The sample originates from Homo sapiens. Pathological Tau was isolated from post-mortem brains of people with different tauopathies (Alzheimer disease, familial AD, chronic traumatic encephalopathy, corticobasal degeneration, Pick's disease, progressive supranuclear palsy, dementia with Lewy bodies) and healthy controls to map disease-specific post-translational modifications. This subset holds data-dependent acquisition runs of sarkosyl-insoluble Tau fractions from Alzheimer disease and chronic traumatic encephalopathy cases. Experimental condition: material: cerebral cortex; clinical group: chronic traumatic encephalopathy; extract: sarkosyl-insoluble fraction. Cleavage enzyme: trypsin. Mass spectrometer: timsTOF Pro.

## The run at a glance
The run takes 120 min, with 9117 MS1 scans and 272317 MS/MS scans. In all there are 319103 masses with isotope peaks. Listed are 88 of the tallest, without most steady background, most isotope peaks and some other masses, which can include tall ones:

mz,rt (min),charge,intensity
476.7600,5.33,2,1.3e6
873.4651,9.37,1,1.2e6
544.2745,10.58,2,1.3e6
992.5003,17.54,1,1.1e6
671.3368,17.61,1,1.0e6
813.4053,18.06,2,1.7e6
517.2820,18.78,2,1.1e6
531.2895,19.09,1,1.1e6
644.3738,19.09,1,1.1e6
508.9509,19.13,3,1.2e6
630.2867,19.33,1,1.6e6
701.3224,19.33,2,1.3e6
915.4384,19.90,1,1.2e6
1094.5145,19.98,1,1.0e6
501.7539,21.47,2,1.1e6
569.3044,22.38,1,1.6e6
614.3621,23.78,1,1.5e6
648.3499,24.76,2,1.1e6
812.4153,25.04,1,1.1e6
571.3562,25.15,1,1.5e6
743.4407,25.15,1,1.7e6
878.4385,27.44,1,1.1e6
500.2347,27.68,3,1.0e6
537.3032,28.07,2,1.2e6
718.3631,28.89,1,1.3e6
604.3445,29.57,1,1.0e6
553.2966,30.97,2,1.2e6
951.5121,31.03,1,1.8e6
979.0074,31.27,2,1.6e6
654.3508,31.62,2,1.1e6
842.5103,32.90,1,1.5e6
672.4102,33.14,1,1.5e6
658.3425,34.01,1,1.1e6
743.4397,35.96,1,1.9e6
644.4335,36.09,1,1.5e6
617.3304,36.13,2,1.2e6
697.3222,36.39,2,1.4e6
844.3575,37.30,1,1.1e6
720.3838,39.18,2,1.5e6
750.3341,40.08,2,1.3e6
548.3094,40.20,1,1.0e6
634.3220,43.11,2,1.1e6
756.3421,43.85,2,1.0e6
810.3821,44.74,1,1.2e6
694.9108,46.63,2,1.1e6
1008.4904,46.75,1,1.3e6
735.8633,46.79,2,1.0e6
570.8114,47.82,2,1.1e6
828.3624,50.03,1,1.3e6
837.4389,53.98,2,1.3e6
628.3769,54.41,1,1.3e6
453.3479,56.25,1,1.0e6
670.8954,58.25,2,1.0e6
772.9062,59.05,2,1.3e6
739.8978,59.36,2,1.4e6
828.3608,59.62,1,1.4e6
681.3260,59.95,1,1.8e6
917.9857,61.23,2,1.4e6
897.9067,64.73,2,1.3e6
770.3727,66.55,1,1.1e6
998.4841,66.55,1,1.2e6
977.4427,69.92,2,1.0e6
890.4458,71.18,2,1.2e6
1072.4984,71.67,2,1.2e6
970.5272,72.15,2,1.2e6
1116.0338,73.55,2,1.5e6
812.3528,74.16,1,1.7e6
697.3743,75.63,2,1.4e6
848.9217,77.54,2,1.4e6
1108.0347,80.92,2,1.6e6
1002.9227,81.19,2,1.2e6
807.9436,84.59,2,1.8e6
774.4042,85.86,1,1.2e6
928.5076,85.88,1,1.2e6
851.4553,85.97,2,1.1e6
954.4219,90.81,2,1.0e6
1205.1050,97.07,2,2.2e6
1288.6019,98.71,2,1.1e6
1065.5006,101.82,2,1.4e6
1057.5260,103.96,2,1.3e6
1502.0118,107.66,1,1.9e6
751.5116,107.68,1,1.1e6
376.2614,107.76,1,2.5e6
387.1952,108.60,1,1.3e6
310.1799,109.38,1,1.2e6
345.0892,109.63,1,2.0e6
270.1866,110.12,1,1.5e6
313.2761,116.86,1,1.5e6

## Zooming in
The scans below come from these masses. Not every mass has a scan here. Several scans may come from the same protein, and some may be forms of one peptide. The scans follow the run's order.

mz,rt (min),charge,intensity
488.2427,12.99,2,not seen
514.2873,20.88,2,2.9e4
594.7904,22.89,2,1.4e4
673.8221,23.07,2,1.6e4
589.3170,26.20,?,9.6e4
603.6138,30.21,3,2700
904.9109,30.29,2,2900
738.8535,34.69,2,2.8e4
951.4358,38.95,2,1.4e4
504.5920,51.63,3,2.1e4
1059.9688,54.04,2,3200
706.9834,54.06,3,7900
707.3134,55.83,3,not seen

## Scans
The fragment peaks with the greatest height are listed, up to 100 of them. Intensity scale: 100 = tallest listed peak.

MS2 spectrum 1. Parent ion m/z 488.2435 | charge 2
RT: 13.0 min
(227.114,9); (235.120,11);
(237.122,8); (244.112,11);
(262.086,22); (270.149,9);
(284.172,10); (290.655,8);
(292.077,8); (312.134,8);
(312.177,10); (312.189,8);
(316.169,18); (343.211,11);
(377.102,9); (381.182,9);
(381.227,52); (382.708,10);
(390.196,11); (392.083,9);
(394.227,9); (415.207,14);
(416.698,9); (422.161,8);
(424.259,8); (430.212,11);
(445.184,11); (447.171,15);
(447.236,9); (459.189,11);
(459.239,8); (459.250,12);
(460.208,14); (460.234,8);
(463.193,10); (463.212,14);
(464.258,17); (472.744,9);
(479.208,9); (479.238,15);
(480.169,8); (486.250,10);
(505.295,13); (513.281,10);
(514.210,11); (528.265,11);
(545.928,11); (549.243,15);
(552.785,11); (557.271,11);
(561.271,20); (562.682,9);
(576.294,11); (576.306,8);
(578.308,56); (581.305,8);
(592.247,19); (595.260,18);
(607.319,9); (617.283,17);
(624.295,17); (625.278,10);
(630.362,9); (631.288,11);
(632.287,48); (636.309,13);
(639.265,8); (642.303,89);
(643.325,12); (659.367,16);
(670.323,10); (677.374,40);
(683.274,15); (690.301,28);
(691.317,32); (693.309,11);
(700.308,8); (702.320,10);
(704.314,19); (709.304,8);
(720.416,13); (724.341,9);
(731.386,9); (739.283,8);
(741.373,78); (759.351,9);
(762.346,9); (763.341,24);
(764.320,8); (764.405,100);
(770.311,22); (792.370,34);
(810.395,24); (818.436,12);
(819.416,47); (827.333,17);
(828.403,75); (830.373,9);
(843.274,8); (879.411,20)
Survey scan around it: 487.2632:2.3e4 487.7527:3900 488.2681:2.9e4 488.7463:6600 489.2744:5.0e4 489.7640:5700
Leading candidate: FSVNM[+15.9949]PHK
Confidence: very strong, 99%
Also possible: -
Peak identities: 284.172 [y2] | 316.169 [b3-H2O] | 381.227 [y3] | 430.212 [b4-H2O] | 479.238 [precursor-H2O²⁺] | 528.265 [y4] | 578.308 [y5-CH4SO] | 595.260 [b5] | 625.278 [y5-NH3] | 642.303 [y5] | 677.374 [y6-CH4SO] | 724.341 [y6-NH3] | 741.373 [y6] | 764.405 [y7-CH4SO] | 810.395 [y7-H2O] | 828.403 [y7]

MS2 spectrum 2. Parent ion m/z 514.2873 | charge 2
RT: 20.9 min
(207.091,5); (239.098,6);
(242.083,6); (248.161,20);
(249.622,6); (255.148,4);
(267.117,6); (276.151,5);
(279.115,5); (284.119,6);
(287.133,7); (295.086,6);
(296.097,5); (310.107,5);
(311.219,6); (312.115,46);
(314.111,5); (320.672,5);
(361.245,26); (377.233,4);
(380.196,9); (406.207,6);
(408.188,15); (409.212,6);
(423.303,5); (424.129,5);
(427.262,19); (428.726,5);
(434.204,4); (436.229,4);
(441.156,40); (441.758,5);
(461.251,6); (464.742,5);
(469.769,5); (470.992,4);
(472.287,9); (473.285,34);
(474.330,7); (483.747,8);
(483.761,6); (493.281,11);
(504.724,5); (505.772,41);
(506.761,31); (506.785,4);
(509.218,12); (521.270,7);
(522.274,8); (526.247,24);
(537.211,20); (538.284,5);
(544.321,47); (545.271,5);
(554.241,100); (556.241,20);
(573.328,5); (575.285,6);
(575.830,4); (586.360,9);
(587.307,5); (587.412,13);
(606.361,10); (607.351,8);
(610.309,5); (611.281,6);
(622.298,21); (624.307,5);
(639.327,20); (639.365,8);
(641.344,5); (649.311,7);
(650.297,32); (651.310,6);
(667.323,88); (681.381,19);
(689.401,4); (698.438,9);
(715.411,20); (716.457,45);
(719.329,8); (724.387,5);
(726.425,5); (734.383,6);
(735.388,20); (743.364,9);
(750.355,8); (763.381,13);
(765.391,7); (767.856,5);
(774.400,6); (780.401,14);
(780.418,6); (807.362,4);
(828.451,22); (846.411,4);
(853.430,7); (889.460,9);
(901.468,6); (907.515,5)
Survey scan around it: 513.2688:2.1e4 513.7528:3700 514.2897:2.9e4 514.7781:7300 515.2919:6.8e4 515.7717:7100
Leading candidate: C[+71.0371]HELIITK
Confidence: very strong, 99%
Also possible: -
Peak identities: 248.161 [y2] | 284.119 [a2] | 312.115 [b2] | 361.245 [y3] | 380.196 [internal HEL] | 427.262 [y7²⁺] | 441.156 [b3] | 474.330 [y4] | 493.281 [internal HELI] | 505.772 [precursor-NH3²⁺] | 526.247 [a4] | 554.241 [b4] | 587.412 [y5] | 639.327 [a5] | 649.311 [b5-H2O] | 667.323 [b5] | 698.438 [y6-H2O] | 716.457 [y6] | 780.401 [b6]

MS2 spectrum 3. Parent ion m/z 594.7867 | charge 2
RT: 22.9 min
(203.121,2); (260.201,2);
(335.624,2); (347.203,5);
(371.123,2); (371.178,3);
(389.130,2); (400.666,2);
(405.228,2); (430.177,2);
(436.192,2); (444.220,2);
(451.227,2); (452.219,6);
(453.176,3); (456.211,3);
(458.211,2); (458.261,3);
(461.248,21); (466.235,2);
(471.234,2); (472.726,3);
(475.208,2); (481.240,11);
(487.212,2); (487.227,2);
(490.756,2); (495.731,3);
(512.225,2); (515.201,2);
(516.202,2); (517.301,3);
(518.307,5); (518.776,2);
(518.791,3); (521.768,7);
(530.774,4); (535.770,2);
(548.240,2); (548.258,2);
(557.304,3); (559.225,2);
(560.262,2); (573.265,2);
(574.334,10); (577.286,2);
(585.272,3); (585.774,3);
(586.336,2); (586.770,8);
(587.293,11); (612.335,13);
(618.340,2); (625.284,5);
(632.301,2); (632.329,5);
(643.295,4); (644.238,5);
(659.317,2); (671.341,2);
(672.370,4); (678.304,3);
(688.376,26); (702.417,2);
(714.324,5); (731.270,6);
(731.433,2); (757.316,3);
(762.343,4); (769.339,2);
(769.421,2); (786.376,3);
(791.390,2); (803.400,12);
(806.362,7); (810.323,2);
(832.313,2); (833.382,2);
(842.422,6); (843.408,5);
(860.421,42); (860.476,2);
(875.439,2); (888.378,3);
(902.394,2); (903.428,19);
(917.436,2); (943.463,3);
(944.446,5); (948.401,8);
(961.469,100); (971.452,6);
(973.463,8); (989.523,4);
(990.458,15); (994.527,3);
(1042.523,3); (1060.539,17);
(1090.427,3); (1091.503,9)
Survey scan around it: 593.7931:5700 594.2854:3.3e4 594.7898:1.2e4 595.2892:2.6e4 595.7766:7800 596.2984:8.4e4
Leading candidate: PTSPC[+71.0371]DQEIK
Confidence: strong, 90%
Also possible: -
Peak identities: 260.201 [y2] | 452.219 [y7²⁺] | 487.212 [y8-NH3²⁺] | 495.731 [y8²⁺] | 517.301 [y4] | 585.774 [precursor-H2O²⁺] | 632.329 [y5] | 806.362 [y6] | 903.428 [y7] | 990.458 [y8] | 1091.503 [y9]

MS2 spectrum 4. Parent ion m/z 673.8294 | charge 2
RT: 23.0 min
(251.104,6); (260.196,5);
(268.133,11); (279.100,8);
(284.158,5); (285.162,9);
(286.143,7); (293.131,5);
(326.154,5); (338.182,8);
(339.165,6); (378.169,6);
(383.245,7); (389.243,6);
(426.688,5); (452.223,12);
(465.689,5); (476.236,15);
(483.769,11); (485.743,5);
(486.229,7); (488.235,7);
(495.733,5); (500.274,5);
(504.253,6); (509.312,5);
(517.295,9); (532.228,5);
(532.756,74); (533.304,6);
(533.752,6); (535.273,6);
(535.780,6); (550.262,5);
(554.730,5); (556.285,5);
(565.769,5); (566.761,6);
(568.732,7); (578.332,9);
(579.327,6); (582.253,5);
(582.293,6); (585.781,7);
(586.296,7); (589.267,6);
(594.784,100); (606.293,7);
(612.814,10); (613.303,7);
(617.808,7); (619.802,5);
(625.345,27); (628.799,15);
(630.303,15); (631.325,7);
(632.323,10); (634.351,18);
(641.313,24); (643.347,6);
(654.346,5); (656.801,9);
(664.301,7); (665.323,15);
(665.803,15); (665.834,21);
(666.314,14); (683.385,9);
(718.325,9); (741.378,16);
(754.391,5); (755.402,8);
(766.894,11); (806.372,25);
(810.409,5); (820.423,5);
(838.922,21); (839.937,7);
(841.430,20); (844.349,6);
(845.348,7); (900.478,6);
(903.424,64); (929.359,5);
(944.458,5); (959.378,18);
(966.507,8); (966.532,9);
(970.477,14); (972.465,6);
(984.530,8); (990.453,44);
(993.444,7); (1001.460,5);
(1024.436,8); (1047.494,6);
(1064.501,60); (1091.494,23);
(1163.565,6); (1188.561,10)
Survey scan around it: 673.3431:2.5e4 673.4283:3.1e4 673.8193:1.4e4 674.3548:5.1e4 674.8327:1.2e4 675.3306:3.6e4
Relative to scan 3, the neutral mass is about 158.09 Da heavier. The peaks in common include scan 3's y4, y5, y6, y7, y7²⁺, y8, y8²⁺ and y9.
Leading candidate: SAPTSPC[+71.0371]DQEIK
Confidence: strong, 90%
Also possible: -
Peak identities: 260.196 [y2] | 286.143 [internal PTS] | 339.165 [b4-H2O] | 389.243 [y3] | 452.223 [y7²⁺] | 495.733 [y8²⁺] | 500.274 [y4-NH3] | 517.295 [y4] | 585.781 [y10-H2O²⁺] | 594.784 [y10²⁺] | 630.303 [y11²⁺] | 632.323 [y5] | 806.372 [y6] | 903.424 [y7] | 990.453 [y8] | 1091.494 [y9] | 1188.561 [y10]

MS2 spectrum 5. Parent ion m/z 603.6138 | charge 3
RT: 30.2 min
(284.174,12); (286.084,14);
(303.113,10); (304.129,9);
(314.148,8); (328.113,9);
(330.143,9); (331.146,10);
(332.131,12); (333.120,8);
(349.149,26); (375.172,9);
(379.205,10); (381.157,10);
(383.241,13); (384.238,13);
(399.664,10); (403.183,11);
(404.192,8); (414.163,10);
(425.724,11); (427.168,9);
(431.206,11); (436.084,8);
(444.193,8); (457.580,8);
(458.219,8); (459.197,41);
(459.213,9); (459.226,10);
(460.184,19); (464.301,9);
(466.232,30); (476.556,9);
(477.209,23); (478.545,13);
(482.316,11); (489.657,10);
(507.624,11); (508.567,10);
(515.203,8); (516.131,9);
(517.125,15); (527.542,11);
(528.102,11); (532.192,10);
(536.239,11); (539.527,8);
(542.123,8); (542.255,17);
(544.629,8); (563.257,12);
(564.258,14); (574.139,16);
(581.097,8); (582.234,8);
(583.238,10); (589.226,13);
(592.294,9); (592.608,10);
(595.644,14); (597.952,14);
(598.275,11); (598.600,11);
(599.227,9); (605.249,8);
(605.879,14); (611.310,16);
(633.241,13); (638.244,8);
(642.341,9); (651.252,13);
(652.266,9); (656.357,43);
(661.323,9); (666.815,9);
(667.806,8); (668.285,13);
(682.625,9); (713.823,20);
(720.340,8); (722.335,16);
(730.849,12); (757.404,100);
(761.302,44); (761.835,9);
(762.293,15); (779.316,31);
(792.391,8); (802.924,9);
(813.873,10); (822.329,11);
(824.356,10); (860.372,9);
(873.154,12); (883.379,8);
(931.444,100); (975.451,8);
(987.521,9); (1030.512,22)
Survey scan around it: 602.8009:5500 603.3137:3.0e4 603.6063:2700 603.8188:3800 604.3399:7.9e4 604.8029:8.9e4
Leading candidate: QGYQC[+71.0371]QVC[+71.0371]TC[+71.0371]VVHK
Confidence: very strong, 99%
Also possible: -
Peak identities: 284.174 [y2] | 303.113 [internal QC[+71.0371]] | 331.146 [b3-H2O] | 349.149 [b3] | 375.172 [internal VC[+71.0371]T] | 379.205 [y6²⁺] | 383.241 [y3] | 459.197 [b4-H2O] | 460.184 [b4-NH3] | 464.301 [y4-H2O] | 466.232 [y7²⁺] | 477.209 [b4] | 482.316 [y4] | 633.241 [b5-H2O] | 651.252 [b5] | 656.357 [y5] | 666.815 [y10²⁺] | 722.335 [y11-NH3²⁺] | 730.849 [y11²⁺] | 757.404 [y6] | 761.302 [b6-H2O] | 762.293 [b6-NH3] | 779.316 [b6] | 860.372 [b7-H2O] | 931.444 [y7] | 1030.512 [y8]

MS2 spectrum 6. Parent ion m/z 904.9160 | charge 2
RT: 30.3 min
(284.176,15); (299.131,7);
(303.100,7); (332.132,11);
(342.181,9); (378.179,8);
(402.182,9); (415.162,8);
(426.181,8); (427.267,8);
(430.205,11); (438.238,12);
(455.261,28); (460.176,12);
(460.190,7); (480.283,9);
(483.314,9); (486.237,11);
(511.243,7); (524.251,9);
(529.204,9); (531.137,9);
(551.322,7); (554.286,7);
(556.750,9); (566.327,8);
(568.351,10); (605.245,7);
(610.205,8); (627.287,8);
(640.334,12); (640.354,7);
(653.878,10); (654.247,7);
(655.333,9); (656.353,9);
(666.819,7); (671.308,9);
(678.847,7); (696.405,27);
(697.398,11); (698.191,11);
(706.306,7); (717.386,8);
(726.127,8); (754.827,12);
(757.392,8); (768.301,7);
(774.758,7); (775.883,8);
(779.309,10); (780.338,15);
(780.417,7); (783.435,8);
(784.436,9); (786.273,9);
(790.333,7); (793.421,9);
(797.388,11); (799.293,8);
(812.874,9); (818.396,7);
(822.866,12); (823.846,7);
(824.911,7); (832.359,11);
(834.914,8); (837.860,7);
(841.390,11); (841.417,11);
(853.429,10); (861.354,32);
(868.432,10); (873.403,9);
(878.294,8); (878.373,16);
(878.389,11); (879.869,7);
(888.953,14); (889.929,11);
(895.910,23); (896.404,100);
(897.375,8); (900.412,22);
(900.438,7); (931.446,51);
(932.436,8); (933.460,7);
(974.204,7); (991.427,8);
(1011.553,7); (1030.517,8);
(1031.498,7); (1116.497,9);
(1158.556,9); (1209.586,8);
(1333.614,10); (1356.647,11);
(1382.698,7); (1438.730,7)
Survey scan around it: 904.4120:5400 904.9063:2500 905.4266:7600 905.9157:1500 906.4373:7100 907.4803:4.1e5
The same neutral mass as scan 5, at another charge and at about the same time. Shared peaks include that scan's b6, y2, y5, y6, y7, y8 and y10²⁺.
Leading candidate: QGYQC[+71.0371]QVC[+71.0371]TC[+71.0371]VVHK
Confidence: very strong, 99%
Also possible: -
Peak identities: 284.176 [y2] | 402.182 [internal C[+71.0371]QV] | 460.176 [b4-NH3] | 656.353 [y5] | 666.819 [y10²⁺] | 757.392 [y6] | 779.309 [b6] | 822.866 [b13-H2O²⁺] | 832.359 [y13-NH3²⁺] | 861.354 [b7-NH3] | 878.389 [b7] | 895.910 [precursor-H2O²⁺] | 896.404 [precursor-NH3²⁺] | 931.446 [y7] | 1030.517 [y8] | 1158.556 [y9]

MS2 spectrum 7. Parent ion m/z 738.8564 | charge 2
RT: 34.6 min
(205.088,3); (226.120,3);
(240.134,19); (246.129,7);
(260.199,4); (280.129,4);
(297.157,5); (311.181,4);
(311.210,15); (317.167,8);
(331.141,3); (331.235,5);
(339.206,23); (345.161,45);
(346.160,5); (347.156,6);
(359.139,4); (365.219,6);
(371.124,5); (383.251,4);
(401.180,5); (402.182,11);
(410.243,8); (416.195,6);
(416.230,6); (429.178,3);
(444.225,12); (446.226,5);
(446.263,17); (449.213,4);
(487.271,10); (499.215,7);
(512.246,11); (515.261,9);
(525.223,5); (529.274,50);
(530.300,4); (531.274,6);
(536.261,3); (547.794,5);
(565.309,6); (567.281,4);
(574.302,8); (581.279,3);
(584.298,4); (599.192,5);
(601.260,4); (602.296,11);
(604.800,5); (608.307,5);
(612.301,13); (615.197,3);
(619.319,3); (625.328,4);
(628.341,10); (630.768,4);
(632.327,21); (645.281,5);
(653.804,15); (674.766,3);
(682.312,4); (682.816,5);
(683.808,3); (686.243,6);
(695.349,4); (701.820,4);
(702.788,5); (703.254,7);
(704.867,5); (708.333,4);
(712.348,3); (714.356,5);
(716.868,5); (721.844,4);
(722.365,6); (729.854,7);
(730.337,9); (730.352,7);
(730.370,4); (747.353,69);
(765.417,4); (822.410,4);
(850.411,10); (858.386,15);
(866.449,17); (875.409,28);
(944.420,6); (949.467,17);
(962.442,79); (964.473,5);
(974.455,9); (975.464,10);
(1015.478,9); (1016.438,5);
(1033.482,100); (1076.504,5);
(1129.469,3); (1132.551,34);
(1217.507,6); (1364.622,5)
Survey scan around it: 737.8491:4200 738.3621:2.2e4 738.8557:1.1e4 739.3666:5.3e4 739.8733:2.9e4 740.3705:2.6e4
Leading candidate: LGC[+71.0371]VASQN[+0.9840]GEDAIK
Confidence: very strong, 99%
Also possible: -
Peak identities: 260.199 [y2] | 317.167 [a3] | 331.235 [y3] | 345.161 [b3] | 402.182 [internal GC[+71.0371]VA] | 416.230 [a4] | 444.225 [b4] | 446.263 [y4] | 487.271 [a5] | 515.261 [b5] | 574.302 [a6] | 602.296 [b6] | 632.327 [y6] | 645.281 [y12-NH3²⁺] | 653.804 [y12²⁺] | 682.312 [y13²⁺] | 682.816 [y13²⁺ 13C] | 712.348 [b7-H2O] | 729.854 [precursor-H2O²⁺] | 730.337 [precursor-NH3²⁺] | 730.352 [b7] | 747.353 [y7] | 858.386 [y8-NH3] | 875.409 [y8] | 944.420 [y9-H2O] | 962.442 [y9] | 1015.478 [y10-H2O] | 1016.438 [y10-NH3] | 1033.482 [y10] | 1132.551 [y11] | 1217.507 [b12]

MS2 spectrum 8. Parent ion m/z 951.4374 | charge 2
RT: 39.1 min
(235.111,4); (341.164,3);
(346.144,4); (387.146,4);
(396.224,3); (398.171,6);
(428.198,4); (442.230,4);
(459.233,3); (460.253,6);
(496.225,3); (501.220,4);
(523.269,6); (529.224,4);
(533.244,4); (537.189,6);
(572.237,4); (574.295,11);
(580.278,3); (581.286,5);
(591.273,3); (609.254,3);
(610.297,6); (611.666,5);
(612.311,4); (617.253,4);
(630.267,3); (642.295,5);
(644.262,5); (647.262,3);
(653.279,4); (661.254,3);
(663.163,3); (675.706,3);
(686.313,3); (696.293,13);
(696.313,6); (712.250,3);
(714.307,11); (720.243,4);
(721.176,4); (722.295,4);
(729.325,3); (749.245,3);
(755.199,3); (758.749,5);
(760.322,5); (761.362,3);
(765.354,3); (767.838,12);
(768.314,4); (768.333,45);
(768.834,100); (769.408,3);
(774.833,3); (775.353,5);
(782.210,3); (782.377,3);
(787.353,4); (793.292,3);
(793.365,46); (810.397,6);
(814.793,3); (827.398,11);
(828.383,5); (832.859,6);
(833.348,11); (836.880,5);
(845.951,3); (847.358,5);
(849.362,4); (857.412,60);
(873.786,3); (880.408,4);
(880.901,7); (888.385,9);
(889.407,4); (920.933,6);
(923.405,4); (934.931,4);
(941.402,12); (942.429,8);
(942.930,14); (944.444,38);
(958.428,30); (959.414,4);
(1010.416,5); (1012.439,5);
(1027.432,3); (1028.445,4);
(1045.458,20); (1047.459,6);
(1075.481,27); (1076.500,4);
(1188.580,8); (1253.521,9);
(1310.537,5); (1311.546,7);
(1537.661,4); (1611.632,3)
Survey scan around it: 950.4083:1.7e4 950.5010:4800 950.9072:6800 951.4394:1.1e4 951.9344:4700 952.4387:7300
Leading candidate: AASSPDGQLMSPGENGEVR
Confidence: very strong, 99%
Also possible: -
Peak identities: 460.253 [y4] | 529.224 [b6] | 574.295 [y5] | 642.295 [internal PDGQLM] | 686.313 [y6-NH3] | 696.293 [b8-H2O] | 714.307 [b8] | 793.365 [y15²⁺] | 827.398 [b9] | 828.383 [y16-NH3²⁺] | 836.880 [y16²⁺] | 857.412 [y8] | 880.408 [y17²⁺] | 941.402 [b10-NH3] | 942.429 [precursor-H2O²⁺] | 942.930 [precursor-NH3²⁺] | 944.444 [y9] | 958.428 [b10] | 1027.432 [b11-H2O] | 1028.445 [b11-NH3] | 1045.458 [b11] | 1075.481 [y10] | 1188.580 [y11] | 1311.546 [b14-NH3] | 1611.632 [b17-NH3]

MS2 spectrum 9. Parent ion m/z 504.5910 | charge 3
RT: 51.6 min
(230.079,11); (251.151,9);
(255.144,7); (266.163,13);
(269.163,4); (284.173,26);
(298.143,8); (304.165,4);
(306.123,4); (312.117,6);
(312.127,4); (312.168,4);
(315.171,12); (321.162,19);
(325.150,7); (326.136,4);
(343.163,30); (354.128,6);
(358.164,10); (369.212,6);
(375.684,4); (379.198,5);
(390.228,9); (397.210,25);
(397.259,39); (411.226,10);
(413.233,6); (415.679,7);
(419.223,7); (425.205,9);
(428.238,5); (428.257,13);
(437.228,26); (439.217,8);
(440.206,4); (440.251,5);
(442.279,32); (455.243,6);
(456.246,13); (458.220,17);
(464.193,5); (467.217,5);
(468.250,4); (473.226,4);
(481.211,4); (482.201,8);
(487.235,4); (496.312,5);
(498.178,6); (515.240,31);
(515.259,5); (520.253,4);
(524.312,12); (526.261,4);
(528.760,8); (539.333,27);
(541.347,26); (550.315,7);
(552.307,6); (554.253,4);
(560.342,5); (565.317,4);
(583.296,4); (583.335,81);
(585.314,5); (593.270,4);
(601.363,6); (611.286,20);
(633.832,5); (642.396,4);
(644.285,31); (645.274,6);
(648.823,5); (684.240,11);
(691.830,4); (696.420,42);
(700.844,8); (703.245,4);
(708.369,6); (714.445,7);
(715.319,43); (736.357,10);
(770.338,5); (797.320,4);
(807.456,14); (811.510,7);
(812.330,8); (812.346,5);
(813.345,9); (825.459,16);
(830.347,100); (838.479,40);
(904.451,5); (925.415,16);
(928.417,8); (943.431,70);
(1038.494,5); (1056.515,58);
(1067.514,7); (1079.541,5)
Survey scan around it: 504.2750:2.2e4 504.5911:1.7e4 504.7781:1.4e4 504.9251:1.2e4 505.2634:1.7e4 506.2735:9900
Leading candidate: LDNILLDAEGHC[+71.0371]K
Confidence: very strong, 99%
Also possible: -
Peak identities: 315.171 [a3] | 321.162 [y2] | 325.150 [b3-H2O] | 326.136 [b3-NH3] | 343.163 [b3] | 358.164 [y6²⁺] | 415.679 [y7²⁺] | 439.217 [b4-NH3] | 440.206 [y3-H2O] | 456.246 [b4] | 458.220 [y3] | 498.178 [internal EGHC[+71.0371]] | 515.240 [y4] | 520.253 [y9-NH3²⁺] | 528.760 [y9²⁺] | 552.307 [b5-NH3] | 644.285 [y5] | 715.319 [y6] | 812.330 [y7-H2O] | 830.347 [y7] | 925.415 [y8-H2O] | 943.431 [y8] | 1038.494 [y9-H2O] | 1056.515 [y9]

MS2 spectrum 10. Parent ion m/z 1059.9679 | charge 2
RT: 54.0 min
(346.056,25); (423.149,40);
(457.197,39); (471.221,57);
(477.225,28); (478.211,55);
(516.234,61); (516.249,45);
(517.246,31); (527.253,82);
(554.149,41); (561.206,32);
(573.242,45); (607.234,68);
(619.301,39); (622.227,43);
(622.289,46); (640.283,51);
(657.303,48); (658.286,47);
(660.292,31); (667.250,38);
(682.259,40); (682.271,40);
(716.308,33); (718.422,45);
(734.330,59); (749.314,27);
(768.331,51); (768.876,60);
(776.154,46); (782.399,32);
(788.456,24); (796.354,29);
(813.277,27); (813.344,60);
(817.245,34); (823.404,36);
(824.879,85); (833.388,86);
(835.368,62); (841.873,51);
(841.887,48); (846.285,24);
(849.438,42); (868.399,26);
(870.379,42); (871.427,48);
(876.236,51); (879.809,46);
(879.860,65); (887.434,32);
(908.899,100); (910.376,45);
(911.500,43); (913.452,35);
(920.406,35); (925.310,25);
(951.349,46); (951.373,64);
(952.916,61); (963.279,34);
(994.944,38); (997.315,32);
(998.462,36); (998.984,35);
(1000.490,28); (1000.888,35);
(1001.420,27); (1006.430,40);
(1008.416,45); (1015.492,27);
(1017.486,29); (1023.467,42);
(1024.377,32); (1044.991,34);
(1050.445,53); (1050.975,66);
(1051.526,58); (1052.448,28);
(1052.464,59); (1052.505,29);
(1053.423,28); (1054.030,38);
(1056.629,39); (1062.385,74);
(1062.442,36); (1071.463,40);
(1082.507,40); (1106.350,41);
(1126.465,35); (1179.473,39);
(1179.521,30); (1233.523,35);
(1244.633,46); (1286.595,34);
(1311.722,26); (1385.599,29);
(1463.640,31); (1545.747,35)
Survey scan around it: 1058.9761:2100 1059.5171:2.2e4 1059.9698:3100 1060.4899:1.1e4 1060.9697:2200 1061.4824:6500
Leading candidate: TNSPAWHDEFVTDVC[+71.0371]NGR
Confidence: strong, 90%
Also possible: -
Peak identities: 471.221 [b5] | 619.301 [y5] | 640.283 [b6-NH3] | 657.303 [b6] | 716.308 [y6-H2O] | 734.330 [y6] | 835.368 [y7] | 908.899 [y15²⁺] | 1050.975 [precursor-H2O²⁺] | 1385.599 [b12]

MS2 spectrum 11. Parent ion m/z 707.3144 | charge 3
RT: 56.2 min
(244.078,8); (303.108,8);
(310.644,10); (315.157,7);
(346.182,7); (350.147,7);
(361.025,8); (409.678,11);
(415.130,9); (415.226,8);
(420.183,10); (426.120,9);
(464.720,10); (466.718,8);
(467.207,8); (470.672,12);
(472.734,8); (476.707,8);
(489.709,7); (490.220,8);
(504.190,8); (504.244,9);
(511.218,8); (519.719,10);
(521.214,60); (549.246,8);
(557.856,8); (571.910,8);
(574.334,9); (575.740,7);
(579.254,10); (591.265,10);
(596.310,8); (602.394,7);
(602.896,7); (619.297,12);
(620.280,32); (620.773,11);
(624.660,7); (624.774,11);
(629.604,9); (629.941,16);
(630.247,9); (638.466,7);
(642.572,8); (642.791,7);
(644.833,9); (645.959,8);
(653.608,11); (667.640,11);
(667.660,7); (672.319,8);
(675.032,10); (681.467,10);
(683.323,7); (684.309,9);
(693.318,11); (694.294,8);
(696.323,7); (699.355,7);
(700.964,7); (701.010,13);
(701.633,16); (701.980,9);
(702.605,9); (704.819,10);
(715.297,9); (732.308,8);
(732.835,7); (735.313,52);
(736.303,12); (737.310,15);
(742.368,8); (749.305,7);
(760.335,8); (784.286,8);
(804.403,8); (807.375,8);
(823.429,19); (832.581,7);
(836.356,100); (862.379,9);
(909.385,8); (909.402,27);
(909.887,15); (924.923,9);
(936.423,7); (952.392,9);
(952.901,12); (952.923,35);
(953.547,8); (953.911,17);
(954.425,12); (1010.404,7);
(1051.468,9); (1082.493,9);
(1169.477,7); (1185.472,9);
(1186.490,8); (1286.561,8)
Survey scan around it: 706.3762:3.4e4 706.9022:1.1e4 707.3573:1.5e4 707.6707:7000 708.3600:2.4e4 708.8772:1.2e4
Compared with scan 10, the neutral mass is about 1.00 Da heavier. Shifted by that mass, divided by the ion's charge: scan 10's y6 to 735.313, y7 to 836.356, y15²⁺ to 909.402.
Leading candidate: TNSPAWHDEFVTDVC[+71.0371]N[+0.9840]GR
Confidence: strong, 90%
Also possible: -
Peak identities: 310.644 [y5²⁺] | 409.678 [y7-H2O²⁺] | 504.190 [y4-NH3] | 519.719 [b9²⁺] | 521.214 [y4] | 620.280 [y5] | 642.791 [b11²⁺] | 684.309 [b12-H2O²⁺] | 693.318 [b12²⁺] | 701.633 [precursor-NH3³⁺] | 732.308 [y12²⁺] | 735.313 [y6] | 736.303 [internal PAWHDE] | 836.356 [y7] | 909.385 [b8] | 909.402 [y15²⁺] | 952.923 [y16²⁺] | 1082.493 [y9]

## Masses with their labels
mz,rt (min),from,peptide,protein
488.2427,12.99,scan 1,FSVNM[+15.9949]PHK,PRKCE
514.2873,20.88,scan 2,C[+71.0371]HELIITK,PRKCE
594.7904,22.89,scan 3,PTSPC[+71.0371]DQEIK,PRKCE
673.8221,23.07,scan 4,SAPTSPC[+71.0371]DQEIK,PRKCE
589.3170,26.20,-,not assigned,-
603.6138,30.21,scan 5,QGYQC[+71.0371]QVC[+71.0371]TC[+71.0371]VVHK,PRKCE (or a close relative)
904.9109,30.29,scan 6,QGYQC[+71.0371]QVC[+71.0371]TC[+71.0371]VVHK,PRKCE (or a close relative)
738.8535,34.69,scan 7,LGC[+71.0371]VASQN[+0.9840]GEDAIK,PRKCE
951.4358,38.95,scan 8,AASSPDGQLMSPGENGEVR,PRKCE
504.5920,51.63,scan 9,LDNILLDAEGHC[+71.0371]K,PRKCE
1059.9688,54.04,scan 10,TNSPAWHDEFVTDVC[+71.0371]NGR,PRKCE
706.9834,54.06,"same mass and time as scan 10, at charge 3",TNSPAWHDEFVTDVC[+71.0371]NGR,PRKCE
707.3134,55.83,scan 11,TNSPAWHDEFVTDVC[+71.0371]N[+0.9840]GR,PRKCE

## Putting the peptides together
- Scans 1, 2, 3, 4, 5, 6, 7, 8, 9, 10 and 11: 9 peptides of Protein kinase C epsilon type (PRKCE, Q02156). These scans cover residues 60-77, 197-210, 212-219, 237-244, 346-357, 378-396, 535-547 and 650-663 of its 737 residues. 1 of the peptides could also come from a close relative.